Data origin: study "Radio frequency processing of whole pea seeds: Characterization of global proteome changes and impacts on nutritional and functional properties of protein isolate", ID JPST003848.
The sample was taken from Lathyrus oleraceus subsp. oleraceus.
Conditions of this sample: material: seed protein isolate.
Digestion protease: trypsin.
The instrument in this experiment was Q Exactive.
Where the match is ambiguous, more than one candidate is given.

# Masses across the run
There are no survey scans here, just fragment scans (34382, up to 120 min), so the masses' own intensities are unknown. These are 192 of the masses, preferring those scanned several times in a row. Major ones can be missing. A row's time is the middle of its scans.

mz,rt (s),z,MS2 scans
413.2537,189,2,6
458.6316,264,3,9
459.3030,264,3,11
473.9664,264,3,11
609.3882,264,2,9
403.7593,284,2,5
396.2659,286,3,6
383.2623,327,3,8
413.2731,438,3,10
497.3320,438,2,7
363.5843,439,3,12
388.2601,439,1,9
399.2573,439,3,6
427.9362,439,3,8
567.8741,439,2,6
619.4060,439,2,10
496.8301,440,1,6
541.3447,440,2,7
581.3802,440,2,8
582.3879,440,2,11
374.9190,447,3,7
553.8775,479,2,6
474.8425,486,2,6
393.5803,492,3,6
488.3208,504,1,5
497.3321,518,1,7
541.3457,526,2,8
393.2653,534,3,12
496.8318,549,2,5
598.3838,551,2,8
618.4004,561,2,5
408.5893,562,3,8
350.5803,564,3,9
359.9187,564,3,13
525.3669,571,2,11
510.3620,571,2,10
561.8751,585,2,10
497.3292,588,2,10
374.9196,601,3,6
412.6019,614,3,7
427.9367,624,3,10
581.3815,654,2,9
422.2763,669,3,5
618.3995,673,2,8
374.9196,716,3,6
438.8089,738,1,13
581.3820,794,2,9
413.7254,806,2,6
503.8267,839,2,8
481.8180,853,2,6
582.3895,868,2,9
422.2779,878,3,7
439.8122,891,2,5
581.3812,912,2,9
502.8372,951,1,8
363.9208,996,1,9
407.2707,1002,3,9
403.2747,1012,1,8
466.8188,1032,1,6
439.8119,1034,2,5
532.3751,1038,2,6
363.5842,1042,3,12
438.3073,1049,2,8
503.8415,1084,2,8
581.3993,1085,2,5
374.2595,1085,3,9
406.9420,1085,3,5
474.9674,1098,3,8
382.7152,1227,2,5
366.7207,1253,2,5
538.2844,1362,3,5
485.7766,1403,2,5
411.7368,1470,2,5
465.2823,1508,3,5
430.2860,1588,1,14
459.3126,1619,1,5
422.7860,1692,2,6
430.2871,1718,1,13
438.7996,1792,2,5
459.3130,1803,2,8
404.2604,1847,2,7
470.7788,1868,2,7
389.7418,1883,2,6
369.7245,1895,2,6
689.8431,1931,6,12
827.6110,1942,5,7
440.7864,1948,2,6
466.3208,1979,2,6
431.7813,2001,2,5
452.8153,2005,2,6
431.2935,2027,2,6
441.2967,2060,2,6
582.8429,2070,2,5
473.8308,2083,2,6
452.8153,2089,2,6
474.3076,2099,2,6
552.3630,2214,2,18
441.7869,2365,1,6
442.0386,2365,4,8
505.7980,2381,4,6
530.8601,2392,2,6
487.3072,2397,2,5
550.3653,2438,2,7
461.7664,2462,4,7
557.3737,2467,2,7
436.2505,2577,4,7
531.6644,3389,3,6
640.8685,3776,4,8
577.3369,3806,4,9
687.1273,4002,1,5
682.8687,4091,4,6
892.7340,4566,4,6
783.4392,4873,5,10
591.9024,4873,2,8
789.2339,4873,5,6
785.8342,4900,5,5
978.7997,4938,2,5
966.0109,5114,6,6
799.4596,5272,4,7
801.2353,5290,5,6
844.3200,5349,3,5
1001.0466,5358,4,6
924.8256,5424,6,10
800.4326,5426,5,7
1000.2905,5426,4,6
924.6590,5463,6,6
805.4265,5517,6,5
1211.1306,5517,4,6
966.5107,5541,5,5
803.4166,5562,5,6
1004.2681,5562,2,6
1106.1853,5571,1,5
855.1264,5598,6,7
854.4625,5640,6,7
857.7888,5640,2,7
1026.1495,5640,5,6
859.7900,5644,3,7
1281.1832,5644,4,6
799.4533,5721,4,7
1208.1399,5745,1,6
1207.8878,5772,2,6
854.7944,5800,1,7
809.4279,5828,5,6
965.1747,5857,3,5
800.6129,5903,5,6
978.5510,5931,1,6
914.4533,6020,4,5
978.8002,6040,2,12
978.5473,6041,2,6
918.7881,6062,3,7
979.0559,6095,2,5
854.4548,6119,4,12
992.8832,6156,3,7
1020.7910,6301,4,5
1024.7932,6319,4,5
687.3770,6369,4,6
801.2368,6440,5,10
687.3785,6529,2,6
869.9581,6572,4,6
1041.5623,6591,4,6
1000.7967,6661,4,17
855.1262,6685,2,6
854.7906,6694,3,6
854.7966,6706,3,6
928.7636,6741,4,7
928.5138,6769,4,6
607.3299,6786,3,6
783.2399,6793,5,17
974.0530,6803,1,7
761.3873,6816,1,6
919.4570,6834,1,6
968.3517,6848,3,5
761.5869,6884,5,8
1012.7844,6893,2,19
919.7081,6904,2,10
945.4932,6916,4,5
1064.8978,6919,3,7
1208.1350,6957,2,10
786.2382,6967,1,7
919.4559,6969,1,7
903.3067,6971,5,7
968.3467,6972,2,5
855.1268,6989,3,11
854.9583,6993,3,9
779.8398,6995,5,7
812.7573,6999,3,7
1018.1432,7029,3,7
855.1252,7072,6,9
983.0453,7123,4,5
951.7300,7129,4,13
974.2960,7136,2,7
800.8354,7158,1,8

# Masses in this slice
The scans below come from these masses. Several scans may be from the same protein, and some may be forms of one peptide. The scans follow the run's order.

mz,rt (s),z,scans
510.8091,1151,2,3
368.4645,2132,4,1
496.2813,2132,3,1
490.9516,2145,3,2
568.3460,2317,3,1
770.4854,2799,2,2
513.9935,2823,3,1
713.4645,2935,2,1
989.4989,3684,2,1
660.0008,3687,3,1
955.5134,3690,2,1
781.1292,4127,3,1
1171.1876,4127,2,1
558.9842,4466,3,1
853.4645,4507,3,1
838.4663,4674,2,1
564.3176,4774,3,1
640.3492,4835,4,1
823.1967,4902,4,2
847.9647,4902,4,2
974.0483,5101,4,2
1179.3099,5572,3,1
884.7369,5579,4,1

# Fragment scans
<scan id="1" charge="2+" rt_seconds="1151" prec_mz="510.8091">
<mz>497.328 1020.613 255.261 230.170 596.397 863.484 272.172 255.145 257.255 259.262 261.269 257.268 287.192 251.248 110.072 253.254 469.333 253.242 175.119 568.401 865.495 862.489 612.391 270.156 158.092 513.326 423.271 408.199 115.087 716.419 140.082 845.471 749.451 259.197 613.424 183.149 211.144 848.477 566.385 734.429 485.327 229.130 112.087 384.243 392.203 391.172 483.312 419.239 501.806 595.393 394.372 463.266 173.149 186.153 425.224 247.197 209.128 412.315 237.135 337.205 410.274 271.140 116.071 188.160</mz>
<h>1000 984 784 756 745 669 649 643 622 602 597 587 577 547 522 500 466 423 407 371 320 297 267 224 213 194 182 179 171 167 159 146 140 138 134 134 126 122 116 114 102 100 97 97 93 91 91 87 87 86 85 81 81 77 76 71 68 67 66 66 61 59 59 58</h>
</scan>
Sequences that fit:
* (+229.16)-GPLVH(+15.99)PR (90%)
From: Legumin J (LEGJ, P05692)
Assigned peaks: 175.119 y1+ | 272.172 y2+ | 425.224 y3+ | 734.429 y6+ | 287.192 b1+ | 384.243 b2+ | 497.328 b3+ | 596.397 b4+ | 749.451 b5+ | 158.092 y1-NH3+ | 255.145 y2-NH3+ | 408.199 y3-NH3+ | 259.197 a1+ | 469.333 a3+ | 568.401 a4+ | 501.806 p-H2O++ | 1020.613 p+ | 463.266 internal-PLVH(+15.99) | 110.072 imm. H | 112.087 imm. R-NH3 | 230.170 tag ion

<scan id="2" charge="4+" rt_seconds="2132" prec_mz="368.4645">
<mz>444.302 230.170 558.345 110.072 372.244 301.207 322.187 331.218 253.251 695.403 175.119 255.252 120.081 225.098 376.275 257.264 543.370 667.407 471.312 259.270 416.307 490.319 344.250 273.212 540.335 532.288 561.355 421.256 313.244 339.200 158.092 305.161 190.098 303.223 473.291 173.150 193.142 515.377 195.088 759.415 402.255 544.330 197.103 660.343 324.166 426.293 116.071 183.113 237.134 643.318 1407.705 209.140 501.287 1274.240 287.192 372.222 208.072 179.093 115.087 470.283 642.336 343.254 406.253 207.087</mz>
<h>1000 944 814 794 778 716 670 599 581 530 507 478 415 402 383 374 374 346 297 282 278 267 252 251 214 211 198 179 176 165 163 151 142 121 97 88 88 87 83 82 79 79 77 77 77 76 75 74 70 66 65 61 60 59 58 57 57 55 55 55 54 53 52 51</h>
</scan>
Sequences that fit:
* (+229.16)-AAVSHVQQVFR (99%)
From: Legumin J (LEGJ, P05692)
Assigned peaks: 175.119 y1+ | 322.187 y2+ | 421.256 y3+ | 301.207 b1+ | 372.244 b2+ | 471.312 b3+ | 558.345 b4+ | 695.403 b5+ | 158.092 y1-NH3+ | 305.161 y2-NH3+ | 532.288 y4-NH3+ | 660.343 y5-NH3+ | 759.415 y6-NH3+ | 540.335 b4-H2O+ | 339.200 b5-H2O++ | 273.212 a1+ | 344.250 a2+ | 667.407 a5+ | 197.103 internal-SH-CO | 207.087 internal-SH-H2O | 209.140 internal-HV-CO | 225.098 internal-SH | 237.134 internal-HV | 324.166 internal-VSH | 110.072 imm. H | 120.081 imm. F | 230.170 tag ion

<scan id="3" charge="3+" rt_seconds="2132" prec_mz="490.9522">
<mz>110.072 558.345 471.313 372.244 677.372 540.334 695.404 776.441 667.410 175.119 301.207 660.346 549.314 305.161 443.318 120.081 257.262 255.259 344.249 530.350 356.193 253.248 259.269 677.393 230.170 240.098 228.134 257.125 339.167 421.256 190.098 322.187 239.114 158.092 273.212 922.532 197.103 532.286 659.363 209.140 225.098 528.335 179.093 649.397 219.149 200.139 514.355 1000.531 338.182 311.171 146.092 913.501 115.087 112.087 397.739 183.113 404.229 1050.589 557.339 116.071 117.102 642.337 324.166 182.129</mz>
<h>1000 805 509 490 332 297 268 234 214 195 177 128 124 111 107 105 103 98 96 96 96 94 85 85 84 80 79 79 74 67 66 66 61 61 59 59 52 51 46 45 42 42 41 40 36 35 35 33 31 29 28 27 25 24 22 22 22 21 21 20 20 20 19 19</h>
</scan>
Same neutral mass as scan 2, at another charge and at about the same time. The peaks in common include scan 2's b1+, b2+, b3+, b4+, b5+, y1+, y2+ and y3+.
Sequences that fit:
* (+229.16)-AAVSHVQQVFR (99%)
From: Legumin J (LEGJ, P05692)
Assigned peaks: 175.119 y1+ | 322.187 y2+ | 421.256 y3+ | 549.314 y4+ | 677.372 y5+ | 776.441 y6+ | 913.501 y7+ | 1000.531 y8+ | 301.207 b1+ | 372.244 b2+ | 471.313 b3+ | 558.345 b4+ | 695.404 b5+ | 397.739 b6++ | 922.532 b7+ | 1050.589 b8+ | 158.092 y1-NH3+ | 305.161 y2-NH3+ | 404.229 y3-NH3+ | 532.286 y4-NH3+ | 660.346 y5-NH3+ | 540.334 b4-H2O+ | 677.393 b5-H2O+ | 273.212 a1+ | 344.249 a2+ | 443.318 a3+ | 530.350 a4+ | 667.410 a5+ | 197.103 internal-SH-CO | 200.139 internal-VQ-CO | 225.098 internal-SH | 228.134 internal-VQ | 257.125 internal-QQ | 324.166 internal-VSH | 356.193 internal-VQQ | 110.072 imm. H | 112.087 imm. R-NH3 | 120.081 imm. F | 230.170 tag ion

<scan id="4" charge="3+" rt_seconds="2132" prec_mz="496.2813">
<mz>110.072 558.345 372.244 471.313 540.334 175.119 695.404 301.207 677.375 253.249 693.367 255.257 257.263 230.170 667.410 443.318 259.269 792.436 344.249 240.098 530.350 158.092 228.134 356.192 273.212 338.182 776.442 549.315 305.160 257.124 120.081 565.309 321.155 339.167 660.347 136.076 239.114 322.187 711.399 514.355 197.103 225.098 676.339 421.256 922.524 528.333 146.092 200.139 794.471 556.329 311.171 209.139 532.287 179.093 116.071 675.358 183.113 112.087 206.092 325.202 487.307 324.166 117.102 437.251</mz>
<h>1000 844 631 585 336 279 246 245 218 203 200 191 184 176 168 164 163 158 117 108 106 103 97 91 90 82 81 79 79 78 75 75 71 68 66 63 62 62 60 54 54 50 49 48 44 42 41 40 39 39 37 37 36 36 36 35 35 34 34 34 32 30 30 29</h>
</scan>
Sequences that fit: no confident match

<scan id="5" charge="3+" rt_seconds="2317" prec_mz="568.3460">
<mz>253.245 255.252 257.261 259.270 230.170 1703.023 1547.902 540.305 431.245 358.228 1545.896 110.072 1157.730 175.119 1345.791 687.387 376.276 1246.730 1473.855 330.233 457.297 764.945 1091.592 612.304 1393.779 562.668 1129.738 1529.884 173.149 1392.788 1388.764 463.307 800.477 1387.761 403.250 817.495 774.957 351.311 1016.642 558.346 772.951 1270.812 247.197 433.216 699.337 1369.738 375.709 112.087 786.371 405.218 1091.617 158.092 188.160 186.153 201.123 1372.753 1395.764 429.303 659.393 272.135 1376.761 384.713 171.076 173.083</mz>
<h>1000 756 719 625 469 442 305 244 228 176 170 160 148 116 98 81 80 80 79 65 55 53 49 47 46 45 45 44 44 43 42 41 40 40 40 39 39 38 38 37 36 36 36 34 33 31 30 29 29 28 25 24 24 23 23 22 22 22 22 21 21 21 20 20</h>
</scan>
Sequences that fit:
* (+229.16)-QVTELK(+229.16)LSGNR (99%)
From: Legumin J (LEGJ, P05692) (or a close relative)
Assigned peaks: 175.119 y1+ | 433.216 y4+ | 1016.642 y7+ | 1246.730 y9+ | 1345.791 y10+ | 358.228 b1+ | 457.297 b2+ | 558.346 b3+ | 687.387 b4+ | 800.477 b5+ | 1157.730 b6+ | 1270.812 b7+ | 158.092 y1-NH3+ | 272.135 y2-NH3+ | 330.233 a1+ | 429.303 a2+ | 659.393 a4+ | 1129.738 a6+ | 562.668 p-NH3+++ | 1703.023 p+ | 112.087 imm. R-NH3 | 230.170 tag ion

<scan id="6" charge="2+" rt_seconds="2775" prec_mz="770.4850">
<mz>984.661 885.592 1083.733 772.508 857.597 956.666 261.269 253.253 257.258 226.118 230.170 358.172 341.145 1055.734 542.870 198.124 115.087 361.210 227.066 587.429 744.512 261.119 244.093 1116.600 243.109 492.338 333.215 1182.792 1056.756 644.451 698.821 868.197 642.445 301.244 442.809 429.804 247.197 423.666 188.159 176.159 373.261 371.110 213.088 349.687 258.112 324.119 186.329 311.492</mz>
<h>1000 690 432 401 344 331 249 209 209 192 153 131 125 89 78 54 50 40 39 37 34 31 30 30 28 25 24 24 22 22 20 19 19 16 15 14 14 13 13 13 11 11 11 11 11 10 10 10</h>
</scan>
Sequences that fit:
* (+229.16)-K(+229.16)GQLVVVPQN (99%)
From: Legumin J (LEGJ, P05692) (or a close relative)
Assigned peaks: 261.119 y2+ | 358.172 y3+ | 587.429 b1+ | 644.451 b2+ | 772.508 b3+ | 885.592 b4+ | 984.661 b5+ | 1083.733 b6+ | 1182.792 b7+ | 243.109 y2-H2O+ | 244.093 y2-NH3+ | 341.145 y3-NH3+ | 744.512 a3+ | 857.597 a4+ | 956.666 a5+ | 1055.734 a6+ | 198.124 internal-PQ-CO | 226.118 internal-PQ | 230.170 tag ion

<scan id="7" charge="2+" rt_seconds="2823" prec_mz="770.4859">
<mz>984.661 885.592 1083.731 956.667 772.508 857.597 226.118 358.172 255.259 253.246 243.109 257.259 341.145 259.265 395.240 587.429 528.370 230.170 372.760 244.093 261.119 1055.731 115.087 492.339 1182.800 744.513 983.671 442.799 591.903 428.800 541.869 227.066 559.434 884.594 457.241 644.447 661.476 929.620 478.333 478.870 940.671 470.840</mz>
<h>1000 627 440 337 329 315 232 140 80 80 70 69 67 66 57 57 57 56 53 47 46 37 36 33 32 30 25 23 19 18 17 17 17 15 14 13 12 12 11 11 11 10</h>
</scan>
The same precursor as scan 6. The peaks in common include scan 6's b2+, b3+, b4+, b5+, b6+, b7+, y2+ and y3+.
Sequences that fit:
* (+229.16)-K(+229.16)GQLVVVPQN (99%)
From: Legumin J (LEGJ, P05692) (or a close relative)
Assigned peaks: 261.119 y2+ | 358.172 y3+ | 457.241 y4+ | 587.429 b1+ | 644.447 b2+ | 772.508 b3+ | 885.592 b4+ | 984.661 b5+ | 1083.731 b6+ | 1182.800 b7+ | 591.903 b7++ | 243.109 y2-H2O+ | 244.093 y2-NH3+ | 341.145 y3-NH3+ | 559.434 a1+ | 744.513 a3+ | 857.597 a4+ | 956.667 a5+ | 1055.731 a6+ | 226.118 internal-PQ | 230.170 tag ion

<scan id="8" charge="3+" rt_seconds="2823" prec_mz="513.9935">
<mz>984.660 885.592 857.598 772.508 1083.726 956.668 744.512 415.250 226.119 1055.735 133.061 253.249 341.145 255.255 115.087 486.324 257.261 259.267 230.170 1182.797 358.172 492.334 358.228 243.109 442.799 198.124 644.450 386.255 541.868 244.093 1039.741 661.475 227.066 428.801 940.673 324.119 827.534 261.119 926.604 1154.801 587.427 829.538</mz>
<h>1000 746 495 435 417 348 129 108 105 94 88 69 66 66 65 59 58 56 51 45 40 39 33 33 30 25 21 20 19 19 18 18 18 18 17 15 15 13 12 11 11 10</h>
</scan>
The same neutral mass as scan 7, at another charge and at about the same time. Recurring here: scan 7's b2+, b3+, b4+, b5+, b6+, b7+, y2+ and y3+.
Sequences that fit:
* (+229.16)-K(+229.16)GQLVVVPQN (99%)
From: Legumin J (LEGJ, P05692) (or a close relative)
Assigned peaks: 133.061 y1+ | 261.119 y2+ | 358.172 y3+ | 587.427 b1+ | 644.450 b2+ | 772.508 b3+ | 885.592 b4+ | 984.660 b5+ | 1083.726 b6+ | 1182.797 b7+ | 243.109 y2-H2O+ | 244.093 y2-NH3+ | 341.145 y3-NH3+ | 744.512 a3+ | 857.598 a4+ | 956.668 a5+ | 1055.735 a6+ | 1154.801 a7+ | 198.124 internal-PQ-CO | 226.119 internal-PQ | 230.170 tag ion

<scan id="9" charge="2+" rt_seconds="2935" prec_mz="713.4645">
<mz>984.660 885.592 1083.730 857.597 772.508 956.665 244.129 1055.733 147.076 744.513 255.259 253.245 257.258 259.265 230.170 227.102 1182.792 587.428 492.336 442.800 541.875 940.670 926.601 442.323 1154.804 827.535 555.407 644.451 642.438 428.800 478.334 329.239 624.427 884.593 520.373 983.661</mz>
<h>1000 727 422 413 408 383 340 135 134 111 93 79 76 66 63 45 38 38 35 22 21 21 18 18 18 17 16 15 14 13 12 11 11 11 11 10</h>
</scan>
Compared with scan 6, the neutral mass is about 114.04 Da lighter. The peaks in common include scan 6's b1+, b2+, b3+, b4+, b5+, b6+ and b7+. Moved by the same mass: that scan's y2+ to 147.076 (y1+ here), y3+ to 244.129 (y2+ here).
Sequences that fit:
* (+229.16)-K(+229.16)GQLVVVPQ (99%)
From: Legumin J (LEGJ, P05692) (or a close relative)
Assigned peaks: 147.076 y1+ | 244.129 y2+ | 587.428 b1+ | 644.451 b2+ | 772.508 b3+ | 885.592 b4+ | 984.660 b5+ | 1083.730 b6+ | 1182.792 b7+ | 227.102 y2-NH3+ | 744.513 a3+ | 857.597 a4+ | 956.665 a5+ | 1055.733 a6+ | 1154.804 a7+ | 230.170 tag ion

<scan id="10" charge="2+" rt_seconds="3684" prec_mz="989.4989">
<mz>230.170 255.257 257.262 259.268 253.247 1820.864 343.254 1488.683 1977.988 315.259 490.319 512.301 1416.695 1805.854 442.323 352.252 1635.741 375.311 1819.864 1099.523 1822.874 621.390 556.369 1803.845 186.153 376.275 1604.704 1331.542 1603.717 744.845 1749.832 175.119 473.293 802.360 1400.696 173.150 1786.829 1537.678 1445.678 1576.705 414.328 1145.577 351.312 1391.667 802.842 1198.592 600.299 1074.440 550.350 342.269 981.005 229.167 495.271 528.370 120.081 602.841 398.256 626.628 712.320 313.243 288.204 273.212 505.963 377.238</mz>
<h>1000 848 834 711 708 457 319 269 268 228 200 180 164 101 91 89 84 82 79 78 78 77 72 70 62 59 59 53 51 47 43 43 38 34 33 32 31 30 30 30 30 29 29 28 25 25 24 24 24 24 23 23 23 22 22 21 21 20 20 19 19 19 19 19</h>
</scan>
Sequences that fit:
* (+229.16)-IVNC(+45.99)QGNTVFDNK(+229.16) with a sodium ion in place of a proton (+21.982 Da) (unlocalised) (40%)
From: Legumin J (LEGJ, P05692), if the peptide is right
Assigned peaks: 376.275 y1+ | 490.319 y2+ | 1145.577 y8+ | 1635.741 y12+ | 343.254 b1+ | 442.323 b2+ | 556.369 b3+ | 1488.683 b11+ | 473.293 y2-NH3+ | 315.259 a1+ | 414.328 a2+ | 528.370 a3+ | 1977.988 p+ | 120.081 imm. F | 230.170 tag ion

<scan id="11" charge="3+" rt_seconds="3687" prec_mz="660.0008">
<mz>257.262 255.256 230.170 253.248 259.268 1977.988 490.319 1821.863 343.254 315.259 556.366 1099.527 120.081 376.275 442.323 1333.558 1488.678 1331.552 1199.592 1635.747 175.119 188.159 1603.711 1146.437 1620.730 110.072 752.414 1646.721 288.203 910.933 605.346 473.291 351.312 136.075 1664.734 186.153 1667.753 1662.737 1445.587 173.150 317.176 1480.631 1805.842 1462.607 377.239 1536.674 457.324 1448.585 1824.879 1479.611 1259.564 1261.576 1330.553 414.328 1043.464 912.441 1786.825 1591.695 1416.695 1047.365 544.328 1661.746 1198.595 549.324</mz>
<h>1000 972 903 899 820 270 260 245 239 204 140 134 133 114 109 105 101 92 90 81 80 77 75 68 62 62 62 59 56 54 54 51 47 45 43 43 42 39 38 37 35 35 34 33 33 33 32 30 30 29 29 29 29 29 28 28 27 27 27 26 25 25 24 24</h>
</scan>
Sequences that fit: no reliable match

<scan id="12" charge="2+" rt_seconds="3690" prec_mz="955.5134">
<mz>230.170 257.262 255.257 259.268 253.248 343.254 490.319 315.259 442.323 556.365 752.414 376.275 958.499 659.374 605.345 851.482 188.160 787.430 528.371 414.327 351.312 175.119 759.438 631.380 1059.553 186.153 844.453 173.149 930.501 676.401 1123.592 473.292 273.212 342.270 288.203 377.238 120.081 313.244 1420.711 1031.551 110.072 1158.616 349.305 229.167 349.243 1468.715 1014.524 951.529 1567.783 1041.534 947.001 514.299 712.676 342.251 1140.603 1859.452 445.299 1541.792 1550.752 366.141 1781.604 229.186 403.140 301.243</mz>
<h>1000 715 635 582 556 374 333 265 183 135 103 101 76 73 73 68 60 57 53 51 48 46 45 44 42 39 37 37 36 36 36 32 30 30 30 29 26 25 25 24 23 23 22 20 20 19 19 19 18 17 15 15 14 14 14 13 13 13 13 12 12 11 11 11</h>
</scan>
Sequences that fit:
* [+229.1629]-IVNCQGNTVFDNK[+229.1629] (90%)
From: Legumin J (LEGJ, P05692)
Assigned peaks: 376.275 y1+ | 490.319 y2+ | 605.345 y3+ | 752.414 y4+ | 851.482 y5+ | 1123.592 y8+ | 1468.715 y11+ | 1567.783 y12+ | 343.254 b1+ | 442.323 b2+ | 556.365 b3+ | 659.374 b4+ | 787.430 b5+ | 844.453 b6+ | 958.499 b7+ | 1059.553 b8+ | 1158.616 b9+ | 1420.711 b11+ | 473.292 y2-NH3+ | 1550.752 y12-NH3+ | 1041.534 b8-H2O+ | 1140.603 b9-H2O+ | 315.259 a1+ | 414.327 a2+ | 528.371 a3+ | 631.380 a4+ | 759.438 a5+ | 930.501 a7+ | 1031.551 a8+ | 947.001 p-NH3++ | 403.140 internal-NCQG | 120.081 imm. F | 230.170 tag ion

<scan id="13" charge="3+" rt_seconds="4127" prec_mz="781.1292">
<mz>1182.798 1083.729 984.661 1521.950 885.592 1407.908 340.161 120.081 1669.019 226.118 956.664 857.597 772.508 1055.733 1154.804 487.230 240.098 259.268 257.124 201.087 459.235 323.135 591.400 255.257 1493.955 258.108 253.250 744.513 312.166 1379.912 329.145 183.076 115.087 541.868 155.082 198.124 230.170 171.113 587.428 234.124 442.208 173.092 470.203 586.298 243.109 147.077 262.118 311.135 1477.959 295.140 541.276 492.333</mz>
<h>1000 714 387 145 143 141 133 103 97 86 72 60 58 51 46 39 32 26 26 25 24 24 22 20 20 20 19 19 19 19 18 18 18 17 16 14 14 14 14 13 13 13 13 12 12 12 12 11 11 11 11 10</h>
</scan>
Relative to scan 8, this peptide measures about 801.41 Da heavier. The peaks in common include scan 8's b1+, b3+, b4+, b5+, b6+ and b7+.
Sequences that fit:
* (+229.16)-K(+229.16)GQLVVVPQNFVVAEQAG (99%)
From: Legumin J (LEGJ, P05692) (or a close relative)
Assigned peaks: 147.077 y2+ | 587.428 b1+ | 772.508 b3+ | 885.592 b4+ | 984.661 b5+ | 1083.729 b6+ | 1182.798 b7+ | 1407.908 b9+ | 1521.950 b10+ | 1669.019 b11+ | 257.124 y3-H2O+ | 258.108 y3-NH3+ | 744.513 a3+ | 857.597 a4+ | 956.664 a5+ | 1055.733 a6+ | 1154.804 a7+ | 1379.912 a9+ | 1493.955 a10+ | 171.113 internal-VA | 173.092 internal-AE-CO | 183.076 internal-AE-H2O | 198.124 internal-PQ-CO | 201.087 internal-AE | 226.118 internal-PQ | 234.124 internal-NF-CO | 243.109 internal-QN | 262.118 internal-NF | 311.135 internal-AEQ-H2O | 329.145 internal-AEQ | 340.161 internal-PQN | 487.230 internal-PQNF | 586.298 internal-PQNFV | 120.081 imm. F | 230.170 tag ion

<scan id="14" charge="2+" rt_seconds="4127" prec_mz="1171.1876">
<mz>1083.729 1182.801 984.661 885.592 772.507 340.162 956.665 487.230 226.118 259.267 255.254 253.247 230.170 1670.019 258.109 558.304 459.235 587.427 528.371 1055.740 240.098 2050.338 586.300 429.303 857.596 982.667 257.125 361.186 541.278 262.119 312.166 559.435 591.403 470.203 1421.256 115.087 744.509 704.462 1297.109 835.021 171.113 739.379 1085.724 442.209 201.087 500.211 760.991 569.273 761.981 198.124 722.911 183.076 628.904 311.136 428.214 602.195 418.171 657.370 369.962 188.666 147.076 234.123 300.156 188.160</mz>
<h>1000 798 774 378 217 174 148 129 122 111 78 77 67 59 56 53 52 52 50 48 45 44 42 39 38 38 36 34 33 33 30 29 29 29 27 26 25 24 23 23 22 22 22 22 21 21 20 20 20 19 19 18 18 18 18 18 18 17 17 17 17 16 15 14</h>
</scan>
Same neutral mass as scan 13, at another charge and at about the same time. The peaks in common include that scan's b1+, b3+, b4+, b5+, b6+, b7+ and y2+.
Sequences that fit:
* (+229.16)-K(+229.16)GQLVVVPQNFVVAEQAG (99%)
From: Legumin J (LEGJ, P05692) (or a close relative)
Assigned peaks: 147.076 y2+ | 587.427 b1+ | 772.507 b3+ | 885.592 b4+ | 984.661 b5+ | 1083.729 b6+ | 1182.801 b7+ | 704.462 b9++ | 835.021 b11++ | 257.125 y3-H2O+ | 258.109 y3-NH3+ | 559.435 a1+ | 744.509 a3+ | 857.596 a4+ | 956.665 a5+ | 1055.740 a6+ | 171.113 internal-VA | 183.076 internal-AE-H2O | 198.124 internal-PQ-CO | 201.087 internal-AE | 226.118 internal-PQ | 234.123 internal-NF-CO | 262.119 internal-NF | 300.156 internal-VAE | 340.162 internal-PQN | 361.186 internal-NFV | 428.214 internal-VAEQ | 487.230 internal-PQNF | 586.300 internal-PQNFV | 230.170 tag ion

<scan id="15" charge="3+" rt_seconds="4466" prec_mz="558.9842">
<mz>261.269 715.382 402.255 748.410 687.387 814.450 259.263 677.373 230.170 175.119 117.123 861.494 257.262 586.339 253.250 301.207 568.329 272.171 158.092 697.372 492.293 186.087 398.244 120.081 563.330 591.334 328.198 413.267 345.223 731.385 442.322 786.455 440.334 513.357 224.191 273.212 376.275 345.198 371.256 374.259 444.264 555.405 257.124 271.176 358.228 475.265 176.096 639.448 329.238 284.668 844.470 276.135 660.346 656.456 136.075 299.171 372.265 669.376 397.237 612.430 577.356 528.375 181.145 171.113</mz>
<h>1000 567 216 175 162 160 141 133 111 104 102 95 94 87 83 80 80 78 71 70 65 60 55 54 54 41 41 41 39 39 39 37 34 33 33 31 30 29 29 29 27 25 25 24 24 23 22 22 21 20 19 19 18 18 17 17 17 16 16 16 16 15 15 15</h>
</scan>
Sequences that fit:
* (+229.16)-ATPSEVLANAFGLR (99%)
From: Legumin J (LEGJ, P05692)
Assigned peaks: 175.119 y1+ | 345.223 y3+ | 492.293 y4+ | 563.330 y5+ | 677.373 y6+ | 748.410 y7+ | 861.494 y8+ | 301.207 b1+ | 402.255 b2+ | 586.339 b4+ | 715.382 b5+ | 814.450 b6+ | 158.092 y1-NH3+ | 271.176 y2-NH3+ | 328.198 y3-NH3+ | 475.265 y4-NH3+ | 660.346 y6-NH3+ | 731.385 y7-NH3+ | 844.470 y8-NH3+ | 568.329 b4-H2O+ | 697.372 b5-H2O+ | 273.212 a1+ | 374.259 a2+ | 687.387 a5+ | 786.455 a6+ | 171.113 internal-GL | 186.087 internal-AN | 257.124 internal-ANA | 276.135 internal-AFG | 299.171 internal-LAN | 120.081 imm. F | 230.170 tag ion

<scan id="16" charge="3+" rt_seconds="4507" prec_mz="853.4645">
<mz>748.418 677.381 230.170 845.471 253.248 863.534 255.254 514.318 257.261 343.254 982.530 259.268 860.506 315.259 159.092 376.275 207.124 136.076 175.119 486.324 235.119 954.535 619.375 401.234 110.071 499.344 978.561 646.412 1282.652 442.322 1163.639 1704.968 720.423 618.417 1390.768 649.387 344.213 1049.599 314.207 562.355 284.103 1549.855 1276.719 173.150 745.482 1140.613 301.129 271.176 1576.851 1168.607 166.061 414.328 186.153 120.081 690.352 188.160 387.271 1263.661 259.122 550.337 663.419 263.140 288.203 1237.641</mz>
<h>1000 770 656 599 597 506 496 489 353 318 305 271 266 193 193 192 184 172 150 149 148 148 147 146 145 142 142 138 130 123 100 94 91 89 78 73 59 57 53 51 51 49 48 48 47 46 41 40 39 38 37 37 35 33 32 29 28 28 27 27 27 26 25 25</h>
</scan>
Sequences that fit:
* (+229.16)-NGIYAPHWNINAN(+0.98)SLLYVIR (99%)
From: Legumin J (LEGJ, P05692) (or a close relative)
Assigned peaks: 175.119 y1+ | 288.203 y2+ | 387.271 y3+ | 550.337 y4+ | 663.419 y5+ | 863.534 y7+ | 978.561 y8+ | 1049.599 y9+ | 1163.639 y10+ | 1276.719 y11+ | 1390.768 y12+ | 1576.851 y13+ | 344.213 b1+ | 401.234 b2+ | 514.318 b3+ | 677.381 b4+ | 748.418 b5+ | 845.471 b6+ | 982.530 b7+ | 1168.607 b8+ | 1282.652 b9+ | 271.176 y2-NH3+ | 486.324 a3+ | 649.387 a4+ | 720.423 a5+ | 954.535 a7+ | 1140.613 a8+ | 207.124 internal-PH-CO | 235.119 internal-PH | 263.140 internal-YV | 301.129 internal-WN | 314.207 internal-SLL | 110.071 imm. H | 136.076 imm. Y | 159.092 imm. W | 230.170 tag ion

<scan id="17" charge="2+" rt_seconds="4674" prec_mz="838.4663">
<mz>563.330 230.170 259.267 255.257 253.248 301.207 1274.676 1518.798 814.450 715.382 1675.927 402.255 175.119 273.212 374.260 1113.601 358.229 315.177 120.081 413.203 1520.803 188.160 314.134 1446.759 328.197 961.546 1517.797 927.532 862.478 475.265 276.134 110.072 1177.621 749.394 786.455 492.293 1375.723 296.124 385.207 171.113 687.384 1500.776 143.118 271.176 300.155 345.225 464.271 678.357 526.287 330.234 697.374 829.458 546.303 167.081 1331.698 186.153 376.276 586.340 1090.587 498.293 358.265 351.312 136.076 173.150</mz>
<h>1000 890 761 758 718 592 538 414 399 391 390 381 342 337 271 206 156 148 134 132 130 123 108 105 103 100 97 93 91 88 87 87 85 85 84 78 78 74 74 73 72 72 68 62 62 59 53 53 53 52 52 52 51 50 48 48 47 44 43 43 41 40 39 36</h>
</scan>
Against scan 15, this peptide measures about 0.99 Da heavier. The peaks in common include scan 15's b2+, b4+, b5+, b6+, y1+, y3+, y4+ and y5+. Shifted by that mass: scan 15's y6+ to 678.357, y7+ to 749.394, y8+ to 862.478.
Sequences that fit:
* (+229.16)-ATPSEVLAN(+0.98)AFGLR (99%)
From: Legumin J (LEGJ, P05692)
Assigned peaks: 175.119 y1+ | 345.225 y3+ | 492.293 y4+ | 563.330 y5+ | 678.357 y6+ | 749.394 y7+ | 862.478 y8+ | 961.546 y9+ | 1090.587 y10+ | 1177.621 y11+ | 1274.676 y12+ | 1375.723 y13+ | 301.207 b1+ | 402.255 b2+ | 586.340 b4+ | 715.382 b5+ | 814.450 b6+ | 927.532 b7+ | 1113.601 b9+ | 1331.698 b11+ | 271.176 y2-NH3+ | 328.197 y3-NH3+ | 475.265 y4-NH3+ | 546.303 y5-NH3+ | 697.374 b5-H2O+ | 273.212 a1+ | 374.260 a2+ | 687.384 a5+ | 786.455 a6+ | 829.458 p-H2O++ | 1675.927 p+ | 143.118 internal-GL-CO | 171.113 internal-GL | 276.134 internal-AFG | 296.124 internal-PSE-H2O | 300.155 internal-LAN(+0.98) | 314.134 internal-PSE | 413.203 internal-PSEV | 526.287 internal-PSEVL | 120.081 imm. F | 230.170 tag ion

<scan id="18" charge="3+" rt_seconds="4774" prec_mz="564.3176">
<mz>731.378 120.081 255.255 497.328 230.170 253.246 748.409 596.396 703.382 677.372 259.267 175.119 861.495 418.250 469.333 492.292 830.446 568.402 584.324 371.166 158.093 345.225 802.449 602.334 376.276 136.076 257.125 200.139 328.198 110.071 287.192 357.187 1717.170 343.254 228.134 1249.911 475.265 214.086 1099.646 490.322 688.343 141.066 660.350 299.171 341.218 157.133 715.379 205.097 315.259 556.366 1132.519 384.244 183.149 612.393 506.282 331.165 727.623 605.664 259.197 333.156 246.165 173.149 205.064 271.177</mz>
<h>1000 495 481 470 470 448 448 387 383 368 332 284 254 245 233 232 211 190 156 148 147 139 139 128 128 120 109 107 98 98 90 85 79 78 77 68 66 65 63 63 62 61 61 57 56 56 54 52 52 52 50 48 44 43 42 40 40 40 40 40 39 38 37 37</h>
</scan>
Against scan 15, the neutral mass is about 16.00 Da heavier. Shared peaks include scan 15's y1+, y3+, y4+, y6+, y7+ and y8+. Shifted by that mass: scan 15's b4+ to 602.334, b5+ to 731.378, b6+ to 830.446.
Sequences that fit:
* (+229.16)-ATP(+15.99)SEVLANAFGLR (55%)
From: Legumin J (LEGJ, P05692), if the peptide is right
Assigned peaks: 175.119 y1+ | 345.225 y3+ | 492.292 y4+ | 677.372 y6+ | 748.409 y7+ | 861.495 y8+ | 602.334 b4+ | 731.378 b5+ | 830.446 b6+ | 158.093 y1-NH3+ | 271.177 y2-NH3+ | 328.198 y3-NH3+ | 475.265 y4-NH3+ | 660.350 y6-NH3+ | 384.244 b2-H2O+ | 584.324 b4-H2O+ | 703.382 a5+ | 802.449 a6+ | 205.097 internal-FG | 257.125 internal-ANA | 299.171 internal-LAN | 333.156 internal-NAF | 120.081 imm. F | 230.170 tag ion

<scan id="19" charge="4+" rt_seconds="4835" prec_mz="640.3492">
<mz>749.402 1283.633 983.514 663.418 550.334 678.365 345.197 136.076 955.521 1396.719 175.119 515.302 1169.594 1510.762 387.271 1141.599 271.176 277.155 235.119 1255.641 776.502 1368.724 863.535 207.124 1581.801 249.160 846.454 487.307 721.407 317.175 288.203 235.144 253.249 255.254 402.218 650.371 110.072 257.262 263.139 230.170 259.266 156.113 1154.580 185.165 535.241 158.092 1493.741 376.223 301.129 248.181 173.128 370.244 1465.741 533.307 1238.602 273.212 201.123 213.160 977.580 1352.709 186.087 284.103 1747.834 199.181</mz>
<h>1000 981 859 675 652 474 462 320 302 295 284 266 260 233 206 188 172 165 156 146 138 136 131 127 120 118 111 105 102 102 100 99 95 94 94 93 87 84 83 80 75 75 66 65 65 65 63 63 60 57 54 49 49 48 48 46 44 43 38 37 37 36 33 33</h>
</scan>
Same neutral mass as scan 16, at another charge, but 5 min later. A modification may sit on another residue here, which would move the fragments between the two sites. Recurring here: that scan's y1+, y2+, y3+, y4+, y5+ and y7+.
Sequences that fit:
* (+229.16)-N(+0.98)GIYAPHWNINANSLLYVIR (99%)
From: Legumin J (LEGJ, P05692) (or a close relative)
Assigned peaks: 175.119 y1+ | 288.203 y2+ | 387.271 y3+ | 550.334 y4+ | 663.418 y5+ | 776.502 y6+ | 863.535 y7+ | 977.580 y8+ | 345.197 b1+ | 402.218 b2+ | 515.302 b3+ | 678.365 b4+ | 749.402 b5+ | 846.454 b6+ | 983.514 b7+ | 1169.594 b8+ | 1283.633 b9+ | 1396.719 b10+ | 1510.762 b11+ | 1581.801 b12+ | 158.092 y1-NH3+ | 271.176 y2-NH3+ | 370.244 y3-NH3+ | 533.307 y4-NH3+ | 1493.741 b11-NH3+ | 487.307 a3+ | 650.371 a4+ | 721.407 a5+ | 955.521 a7+ | 1141.599 a8+ | 1255.641 a9+ | 1368.724 a10+ | 173.128 internal-SL-CO | 185.165 internal-VI-CO | 186.087 internal-NA | 201.123 internal-SL | 207.124 internal-PH-CO | 213.160 internal-VI | 235.119 internal-PH | 235.144 internal-YV-CO | 249.160 internal-IY-CO | 263.139 internal-YV | 277.155 internal-IY | 301.129 internal-WN | 376.223 internal-LYV | 535.241 internal-PHWN | 110.072 imm. H | 136.076 imm. Y | 230.170 tag ion

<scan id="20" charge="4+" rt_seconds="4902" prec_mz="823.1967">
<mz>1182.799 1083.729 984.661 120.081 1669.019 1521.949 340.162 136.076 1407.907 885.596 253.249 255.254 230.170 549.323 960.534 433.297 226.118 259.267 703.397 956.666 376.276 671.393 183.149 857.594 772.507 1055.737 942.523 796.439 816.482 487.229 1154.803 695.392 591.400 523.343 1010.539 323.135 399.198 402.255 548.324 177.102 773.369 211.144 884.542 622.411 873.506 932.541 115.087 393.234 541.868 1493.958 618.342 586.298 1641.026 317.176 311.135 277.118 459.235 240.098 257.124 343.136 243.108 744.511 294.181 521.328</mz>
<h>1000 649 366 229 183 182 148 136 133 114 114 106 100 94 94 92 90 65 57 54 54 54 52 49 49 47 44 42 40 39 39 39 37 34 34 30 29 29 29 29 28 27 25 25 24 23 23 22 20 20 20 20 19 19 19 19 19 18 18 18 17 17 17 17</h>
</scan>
Compared with scan 13, the neutral mass is about 948.39 Da heavier. Recurring here: that scan's b3+, b4+, b5+, b6+, b7+, b9+, b10+ and b11+.
Sequences that fit:
* (+229.16)-K(+229.16)GQLVVVPQNFVVAEQAGEEEGLEYV (90%)
From: Legumin J (LEGJ, P05692) (or a close relative)
Assigned peaks: 772.507 b3+ | 885.596 b4+ | 984.661 b5+ | 1083.729 b6+ | 1182.799 b7+ | 1407.907 b9+ | 1521.949 b10+ | 1669.019 b11+ | 884.542 b12++ | 744.511 a3+ | 857.594 a4+ | 956.666 a5+ | 1055.737 a6+ | 1154.803 a7+ | 1493.958 a10+ | 1641.026 a11+ | 226.118 internal-PQ | 243.108 internal-QN | 257.124 internal-QAG | 340.162 internal-PQN | 487.229 internal-PQNF | 586.298 internal-PQNFV | 120.081 imm. F | 136.076 imm. Y | 230.170 tag ion

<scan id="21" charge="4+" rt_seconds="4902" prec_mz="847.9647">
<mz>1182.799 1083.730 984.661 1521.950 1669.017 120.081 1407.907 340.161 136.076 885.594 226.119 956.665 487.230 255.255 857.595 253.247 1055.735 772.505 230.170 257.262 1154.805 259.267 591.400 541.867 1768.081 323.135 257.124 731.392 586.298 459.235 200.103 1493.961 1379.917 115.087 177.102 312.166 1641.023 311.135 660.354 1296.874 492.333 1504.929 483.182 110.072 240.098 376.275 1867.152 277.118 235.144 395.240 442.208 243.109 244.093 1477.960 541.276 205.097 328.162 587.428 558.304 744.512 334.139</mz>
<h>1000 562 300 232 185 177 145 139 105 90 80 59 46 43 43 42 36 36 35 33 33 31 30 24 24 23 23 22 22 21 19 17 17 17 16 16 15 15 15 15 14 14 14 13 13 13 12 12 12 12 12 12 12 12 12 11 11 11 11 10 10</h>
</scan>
Relative to scan 20, the neutral mass is about 99.07 Da heavier. The peaks in common include scan 20's b3+, b4+, b5+, b6+, b7+, b9+, b10+ and b11+.
Sequences that fit:
* (+229.16)-K(+229.16)GQLVVVPQNFVVAEQAGEEEGLEYVV (90%)
From: Legumin J (LEGJ, P05692) (or a close relative)
Assigned peaks: 587.428 b1+ | 772.505 b3+ | 885.594 b4+ | 984.661 b5+ | 1083.730 b6+ | 1182.799 b7+ | 1407.907 b9+ | 1521.950 b10+ | 1669.017 b11+ | 1768.081 b12+ | 1867.152 b13+ | 1504.929 b10-NH3+ | 744.512 a3+ | 857.595 a4+ | 956.665 a5+ | 1055.735 a6+ | 1154.805 a7+ | 1379.917 a9+ | 1493.961 a10+ | 1641.023 a11+ | 200.103 internal-QA | 226.119 internal-PQ | 243.109 internal-QN | 257.124 internal-QAG | 340.161 internal-PQN | 487.230 internal-PQNF | 586.298 internal-PQNFV | 120.081 imm. F | 136.076 imm. Y | 230.170 tag ion

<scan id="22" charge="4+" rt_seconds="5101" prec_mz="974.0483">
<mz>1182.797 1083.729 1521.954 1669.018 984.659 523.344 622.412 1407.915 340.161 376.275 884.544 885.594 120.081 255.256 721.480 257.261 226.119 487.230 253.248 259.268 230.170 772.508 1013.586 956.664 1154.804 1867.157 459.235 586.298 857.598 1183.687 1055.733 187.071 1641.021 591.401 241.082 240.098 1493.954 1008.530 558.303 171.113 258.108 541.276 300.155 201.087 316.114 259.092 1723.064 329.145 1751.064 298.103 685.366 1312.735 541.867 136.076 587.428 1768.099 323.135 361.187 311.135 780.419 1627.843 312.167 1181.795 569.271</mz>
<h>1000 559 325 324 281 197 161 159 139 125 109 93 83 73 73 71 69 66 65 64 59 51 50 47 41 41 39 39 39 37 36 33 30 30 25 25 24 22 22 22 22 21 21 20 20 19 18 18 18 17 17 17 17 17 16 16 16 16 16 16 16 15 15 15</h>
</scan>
Compared with scan 21, this peptide measures about 504.33 Da heavier. Shared peaks include that scan's b5+, b6+, b7+, b9+, b10+, b11+, b12+ and b13+.
Sequences that fit:
* (+229.16)-K(+229.16)GQLVVVPQNFVVAEQAGEEEGLEYVVFK(+229.16) (99%)
From: Legumin J (LEGJ, P05692) (or a close relative)
Assigned peaks: 376.275 y1+ | 523.344 y2+ | 622.412 y3+ | 721.480 y4+ | 884.544 y5+ | 1013.586 y6+ | 1183.687 y8+ | 1312.735 y9+ | 1627.843 y12+ | 587.428 b1+ | 772.508 b3+ | 885.594 b4+ | 984.659 b5+ | 1083.729 b6+ | 1182.797 b7+ | 1407.915 b9+ | 1521.954 b10+ | 1669.018 b11+ | 1768.099 b12+ | 1867.157 b13+ | 1751.064 b12-NH3+ | 857.598 a4+ | 956.664 a5+ | 1055.733 a6+ | 1154.804 a7+ | 1493.954 a10+ | 1641.021 a11+ | 171.113 internal-VA | 187.071 internal-GE | 201.087 internal-AE | 226.119 internal-PQ | 240.098 internal-EQ-H2O | 241.082 internal-EE-H2O | 258.108 internal-EQ | 259.092 internal-EE | 298.103 internal-GEE-H2O | 300.155 internal-VAE | 311.135 internal-AEQ-H2O | 316.114 internal-GEE | 329.145 internal-AEQ | 340.161 internal-PQN | 361.187 internal-NFV | 487.230 internal-PQNF | 586.298 internal-PQNFV | 685.366 internal-PQNFVV | 120.081 imm. F | 136.076 imm. Y | 230.170 tag ion

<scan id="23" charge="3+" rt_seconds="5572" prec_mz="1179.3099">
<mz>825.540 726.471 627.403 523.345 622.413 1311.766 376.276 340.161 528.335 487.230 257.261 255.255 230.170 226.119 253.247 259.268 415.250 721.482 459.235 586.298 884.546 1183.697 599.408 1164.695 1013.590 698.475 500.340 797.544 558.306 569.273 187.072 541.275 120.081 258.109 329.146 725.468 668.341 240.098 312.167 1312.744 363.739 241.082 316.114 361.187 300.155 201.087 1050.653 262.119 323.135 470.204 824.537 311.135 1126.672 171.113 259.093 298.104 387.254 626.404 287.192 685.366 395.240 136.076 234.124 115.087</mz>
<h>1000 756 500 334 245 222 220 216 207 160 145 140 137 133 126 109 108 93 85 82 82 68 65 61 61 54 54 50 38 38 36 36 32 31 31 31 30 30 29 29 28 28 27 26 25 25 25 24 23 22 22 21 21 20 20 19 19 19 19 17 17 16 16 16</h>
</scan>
Relative to scan 22, this peptide measures about 357.26 Da lighter. Shared peaks include scan 22's y1+, y2+, y3+, y4+, y5+, y6+, y8+ and y9+. Moved by the same mass: that scan's b3+ to 415.250 (b2+ here), b4+ to 528.335 (b3+ here), b5+ to 627.403 (b4+ here), b6+ to 726.471 (b5+ here), b7+ to 825.540 (b6+ here).
Sequences that fit:
* (+229.16)-GQLVVVPQNFVVAEQAGEEEGLEYVVFK(+229.16) (99%)
From: Legumin J (LEGJ, P05692) (or a close relative)
Assigned peaks: 376.276 y1+ | 523.345 y2+ | 622.413 y3+ | 721.482 y4+ | 884.546 y5+ | 1013.590 y6+ | 1126.672 y7+ | 1183.697 y8+ | 1312.744 y9+ | 287.192 b1+ | 415.250 b2+ | 528.335 b3+ | 627.403 b4+ | 726.471 b5+ | 825.540 b6+ | 1050.653 b8+ | 1164.695 b9+ | 1311.766 b10+ | 387.254 a2+ | 500.340 a3+ | 599.408 a4+ | 698.475 a5+ | 797.544 a6+ | 171.113 internal-VA | 187.072 internal-GE | 201.087 internal-AE | 226.119 internal-PQ | 234.124 internal-NF-CO | 240.098 internal-EQ-H2O | 241.082 internal-EE-H2O | 258.109 internal-EQ | 259.093 internal-EE | 262.119 internal-NF | 298.104 internal-GEE-H2O | 300.155 internal-VAE | 311.135 internal-AEQ-H2O | 316.114 internal-GEE | 329.146 internal-AEQ | 340.161 internal-PQN | 361.187 internal-NFV | 487.230 internal-PQNF | 586.298 internal-PQNFV | 685.366 internal-PQNFVV | 120.081 imm. F | 136.076 imm. Y | 230.170 tag ion

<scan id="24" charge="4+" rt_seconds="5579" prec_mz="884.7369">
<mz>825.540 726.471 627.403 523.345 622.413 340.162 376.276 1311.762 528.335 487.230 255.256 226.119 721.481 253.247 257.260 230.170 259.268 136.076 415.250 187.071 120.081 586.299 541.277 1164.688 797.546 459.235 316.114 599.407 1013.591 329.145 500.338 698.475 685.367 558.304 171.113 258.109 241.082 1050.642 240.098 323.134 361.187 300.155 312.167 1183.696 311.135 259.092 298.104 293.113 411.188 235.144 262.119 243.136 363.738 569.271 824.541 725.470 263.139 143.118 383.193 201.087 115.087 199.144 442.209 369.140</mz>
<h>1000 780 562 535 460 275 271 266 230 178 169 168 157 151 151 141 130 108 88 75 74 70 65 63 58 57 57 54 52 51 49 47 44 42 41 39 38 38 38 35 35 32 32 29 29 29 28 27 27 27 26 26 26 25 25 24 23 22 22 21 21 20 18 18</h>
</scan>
Same neutral mass as scan 23, at another charge and at about the same time. The peaks in common include scan 23's b9+, b10+, y1+, y2+, y3+, y4+, y6+ and y8+.
Sequences that fit:
* (+229.16)-GQLVVVPQNFVVAEQAGEEEGLEYVVFK(+229.16) (99%)
From: Legumin J (LEGJ, P05692) (or a close relative)
Assigned peaks: 376.276 y1+ | 523.345 y2+ | 622.413 y3+ | 721.481 y4+ | 1013.591 y6+ | 1183.696 y8+ | 415.250 b2+ | 528.335 b3+ | 627.403 b4+ | 726.471 b5+ | 825.540 b6+ | 1050.642 b8+ | 1164.688 b9+ | 1311.762 b10+ | 500.338 a3+ | 599.407 a4+ | 698.475 a5+ | 797.546 a6+ | 143.118 internal-VA-CO | 171.113 internal-VA | 187.071 internal-GE | 199.144 internal-VV | 201.087 internal-AE | 226.119 internal-PQ | 235.144 internal-YV-CO | 240.098 internal-EQ-H2O | 241.082 internal-EE-H2O | 243.136 internal-LE | 258.109 internal-EQ | 259.092 internal-EE | 262.119 internal-NF | 263.139 internal-YV | 293.113 internal-EY | 298.104 internal-GEE-H2O | 300.155 internal-VAE | 311.135 internal-AEQ-H2O | 316.114 internal-GEE | 329.145 internal-AEQ | 340.162 internal-PQN | 361.187 internal-NFV | 487.230 internal-PQNF | 586.299 internal-PQNFV | 685.367 internal-PQNFVV | 120.081 imm. F | 136.076 imm. Y | 230.170 tag ion

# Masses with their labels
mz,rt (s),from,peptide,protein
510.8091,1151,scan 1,(+229.16)-GPLVH(+15.99)PR,LEGJ
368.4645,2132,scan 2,(+229.16)-AAVSHVQQVFR,LEGJ
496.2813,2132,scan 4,unknown,-
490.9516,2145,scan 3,(+229.16)-AAVSHVQQVFR,LEGJ
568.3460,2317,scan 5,(+229.16)-QVTELK(+229.16)LSGNR,LEGJ (or a close relative)
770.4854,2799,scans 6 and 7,(+229.16)-K(+229.16)GQLVVVPQN,LEGJ (or a close relative)
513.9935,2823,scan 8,(+229.16)-K(+229.16)GQLVVVPQN,LEGJ (or a close relative)
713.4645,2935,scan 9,(+229.16)-K(+229.16)GQLVVVPQ,LEGJ (or a close relative)
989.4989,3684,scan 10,"(+229.16)-IVNC(+45.99)QGNTVFDNK(+229.16) plus a sodium ion in place of a proton (+21.982 Da), site not determined (only a guess)","LEGJ, if the peptide is right"
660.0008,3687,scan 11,unknown,-
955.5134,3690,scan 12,[+229.1629]-IVNCQGNTVFDNK[+229.1629],LEGJ
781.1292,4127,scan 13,(+229.16)-K(+229.16)GQLVVVPQNFVVAEQAG,LEGJ (or a close relative)
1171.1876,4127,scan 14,(+229.16)-K(+229.16)GQLVVVPQNFVVAEQAG,LEGJ (or a close relative)
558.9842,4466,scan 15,(+229.16)-ATPSEVLANAFGLR,LEGJ
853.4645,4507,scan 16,(+229.16)-NGIYAPHWNINAN(+0.98)SLLYVIR,LEGJ (or a close relative)
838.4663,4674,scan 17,(+229.16)-ATPSEVLAN(+0.98)AFGLR,LEGJ
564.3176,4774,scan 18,(+229.16)-ATP(+15.99)SEVLANAFGLR (uncertain),"LEGJ, if the peptide is right"
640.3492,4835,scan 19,(+229.16)-N(+0.98)GIYAPHWNINANSLLYVIR,LEGJ (or a close relative)
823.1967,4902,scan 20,(+229.16)-K(+229.16)GQLVVVPQNFVVAEQAGEEEGLEYV,LEGJ (or a close relative)
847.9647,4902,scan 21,(+229.16)-K(+229.16)GQLVVVPQNFVVAEQAGEEEGLEYVV,LEGJ (or a close relative)
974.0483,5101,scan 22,(+229.16)-K(+229.16)GQLVVVPQNFVVAEQAGEEEGLEYVVFK(+229.16),LEGJ (or a close relative)
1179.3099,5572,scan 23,(+229.16)-GQLVVVPQNFVVAEQAGEEEGLEYVVFK(+229.16),LEGJ (or a close relative)
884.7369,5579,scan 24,(+229.16)-GQLVVVPQNFVVAEQAGEEEGLEYVVFK(+229.16),LEGJ (or a close relative)

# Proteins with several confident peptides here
- Scans 1, 2, 3, 5, 6, 7, 8, 9, 12, 13, 14, 15, 16, 17, 19, 20, 21, 22, 23 and 24: 13 peptides of Legumin J (LEGJ, P05692). These scans cover residues 379-398, 405-417, 420-448, 453-477 and 480-497 of its 503 residues. 9 of the peptides could also come from a close relative. Scans 10 and 18 may belong here too.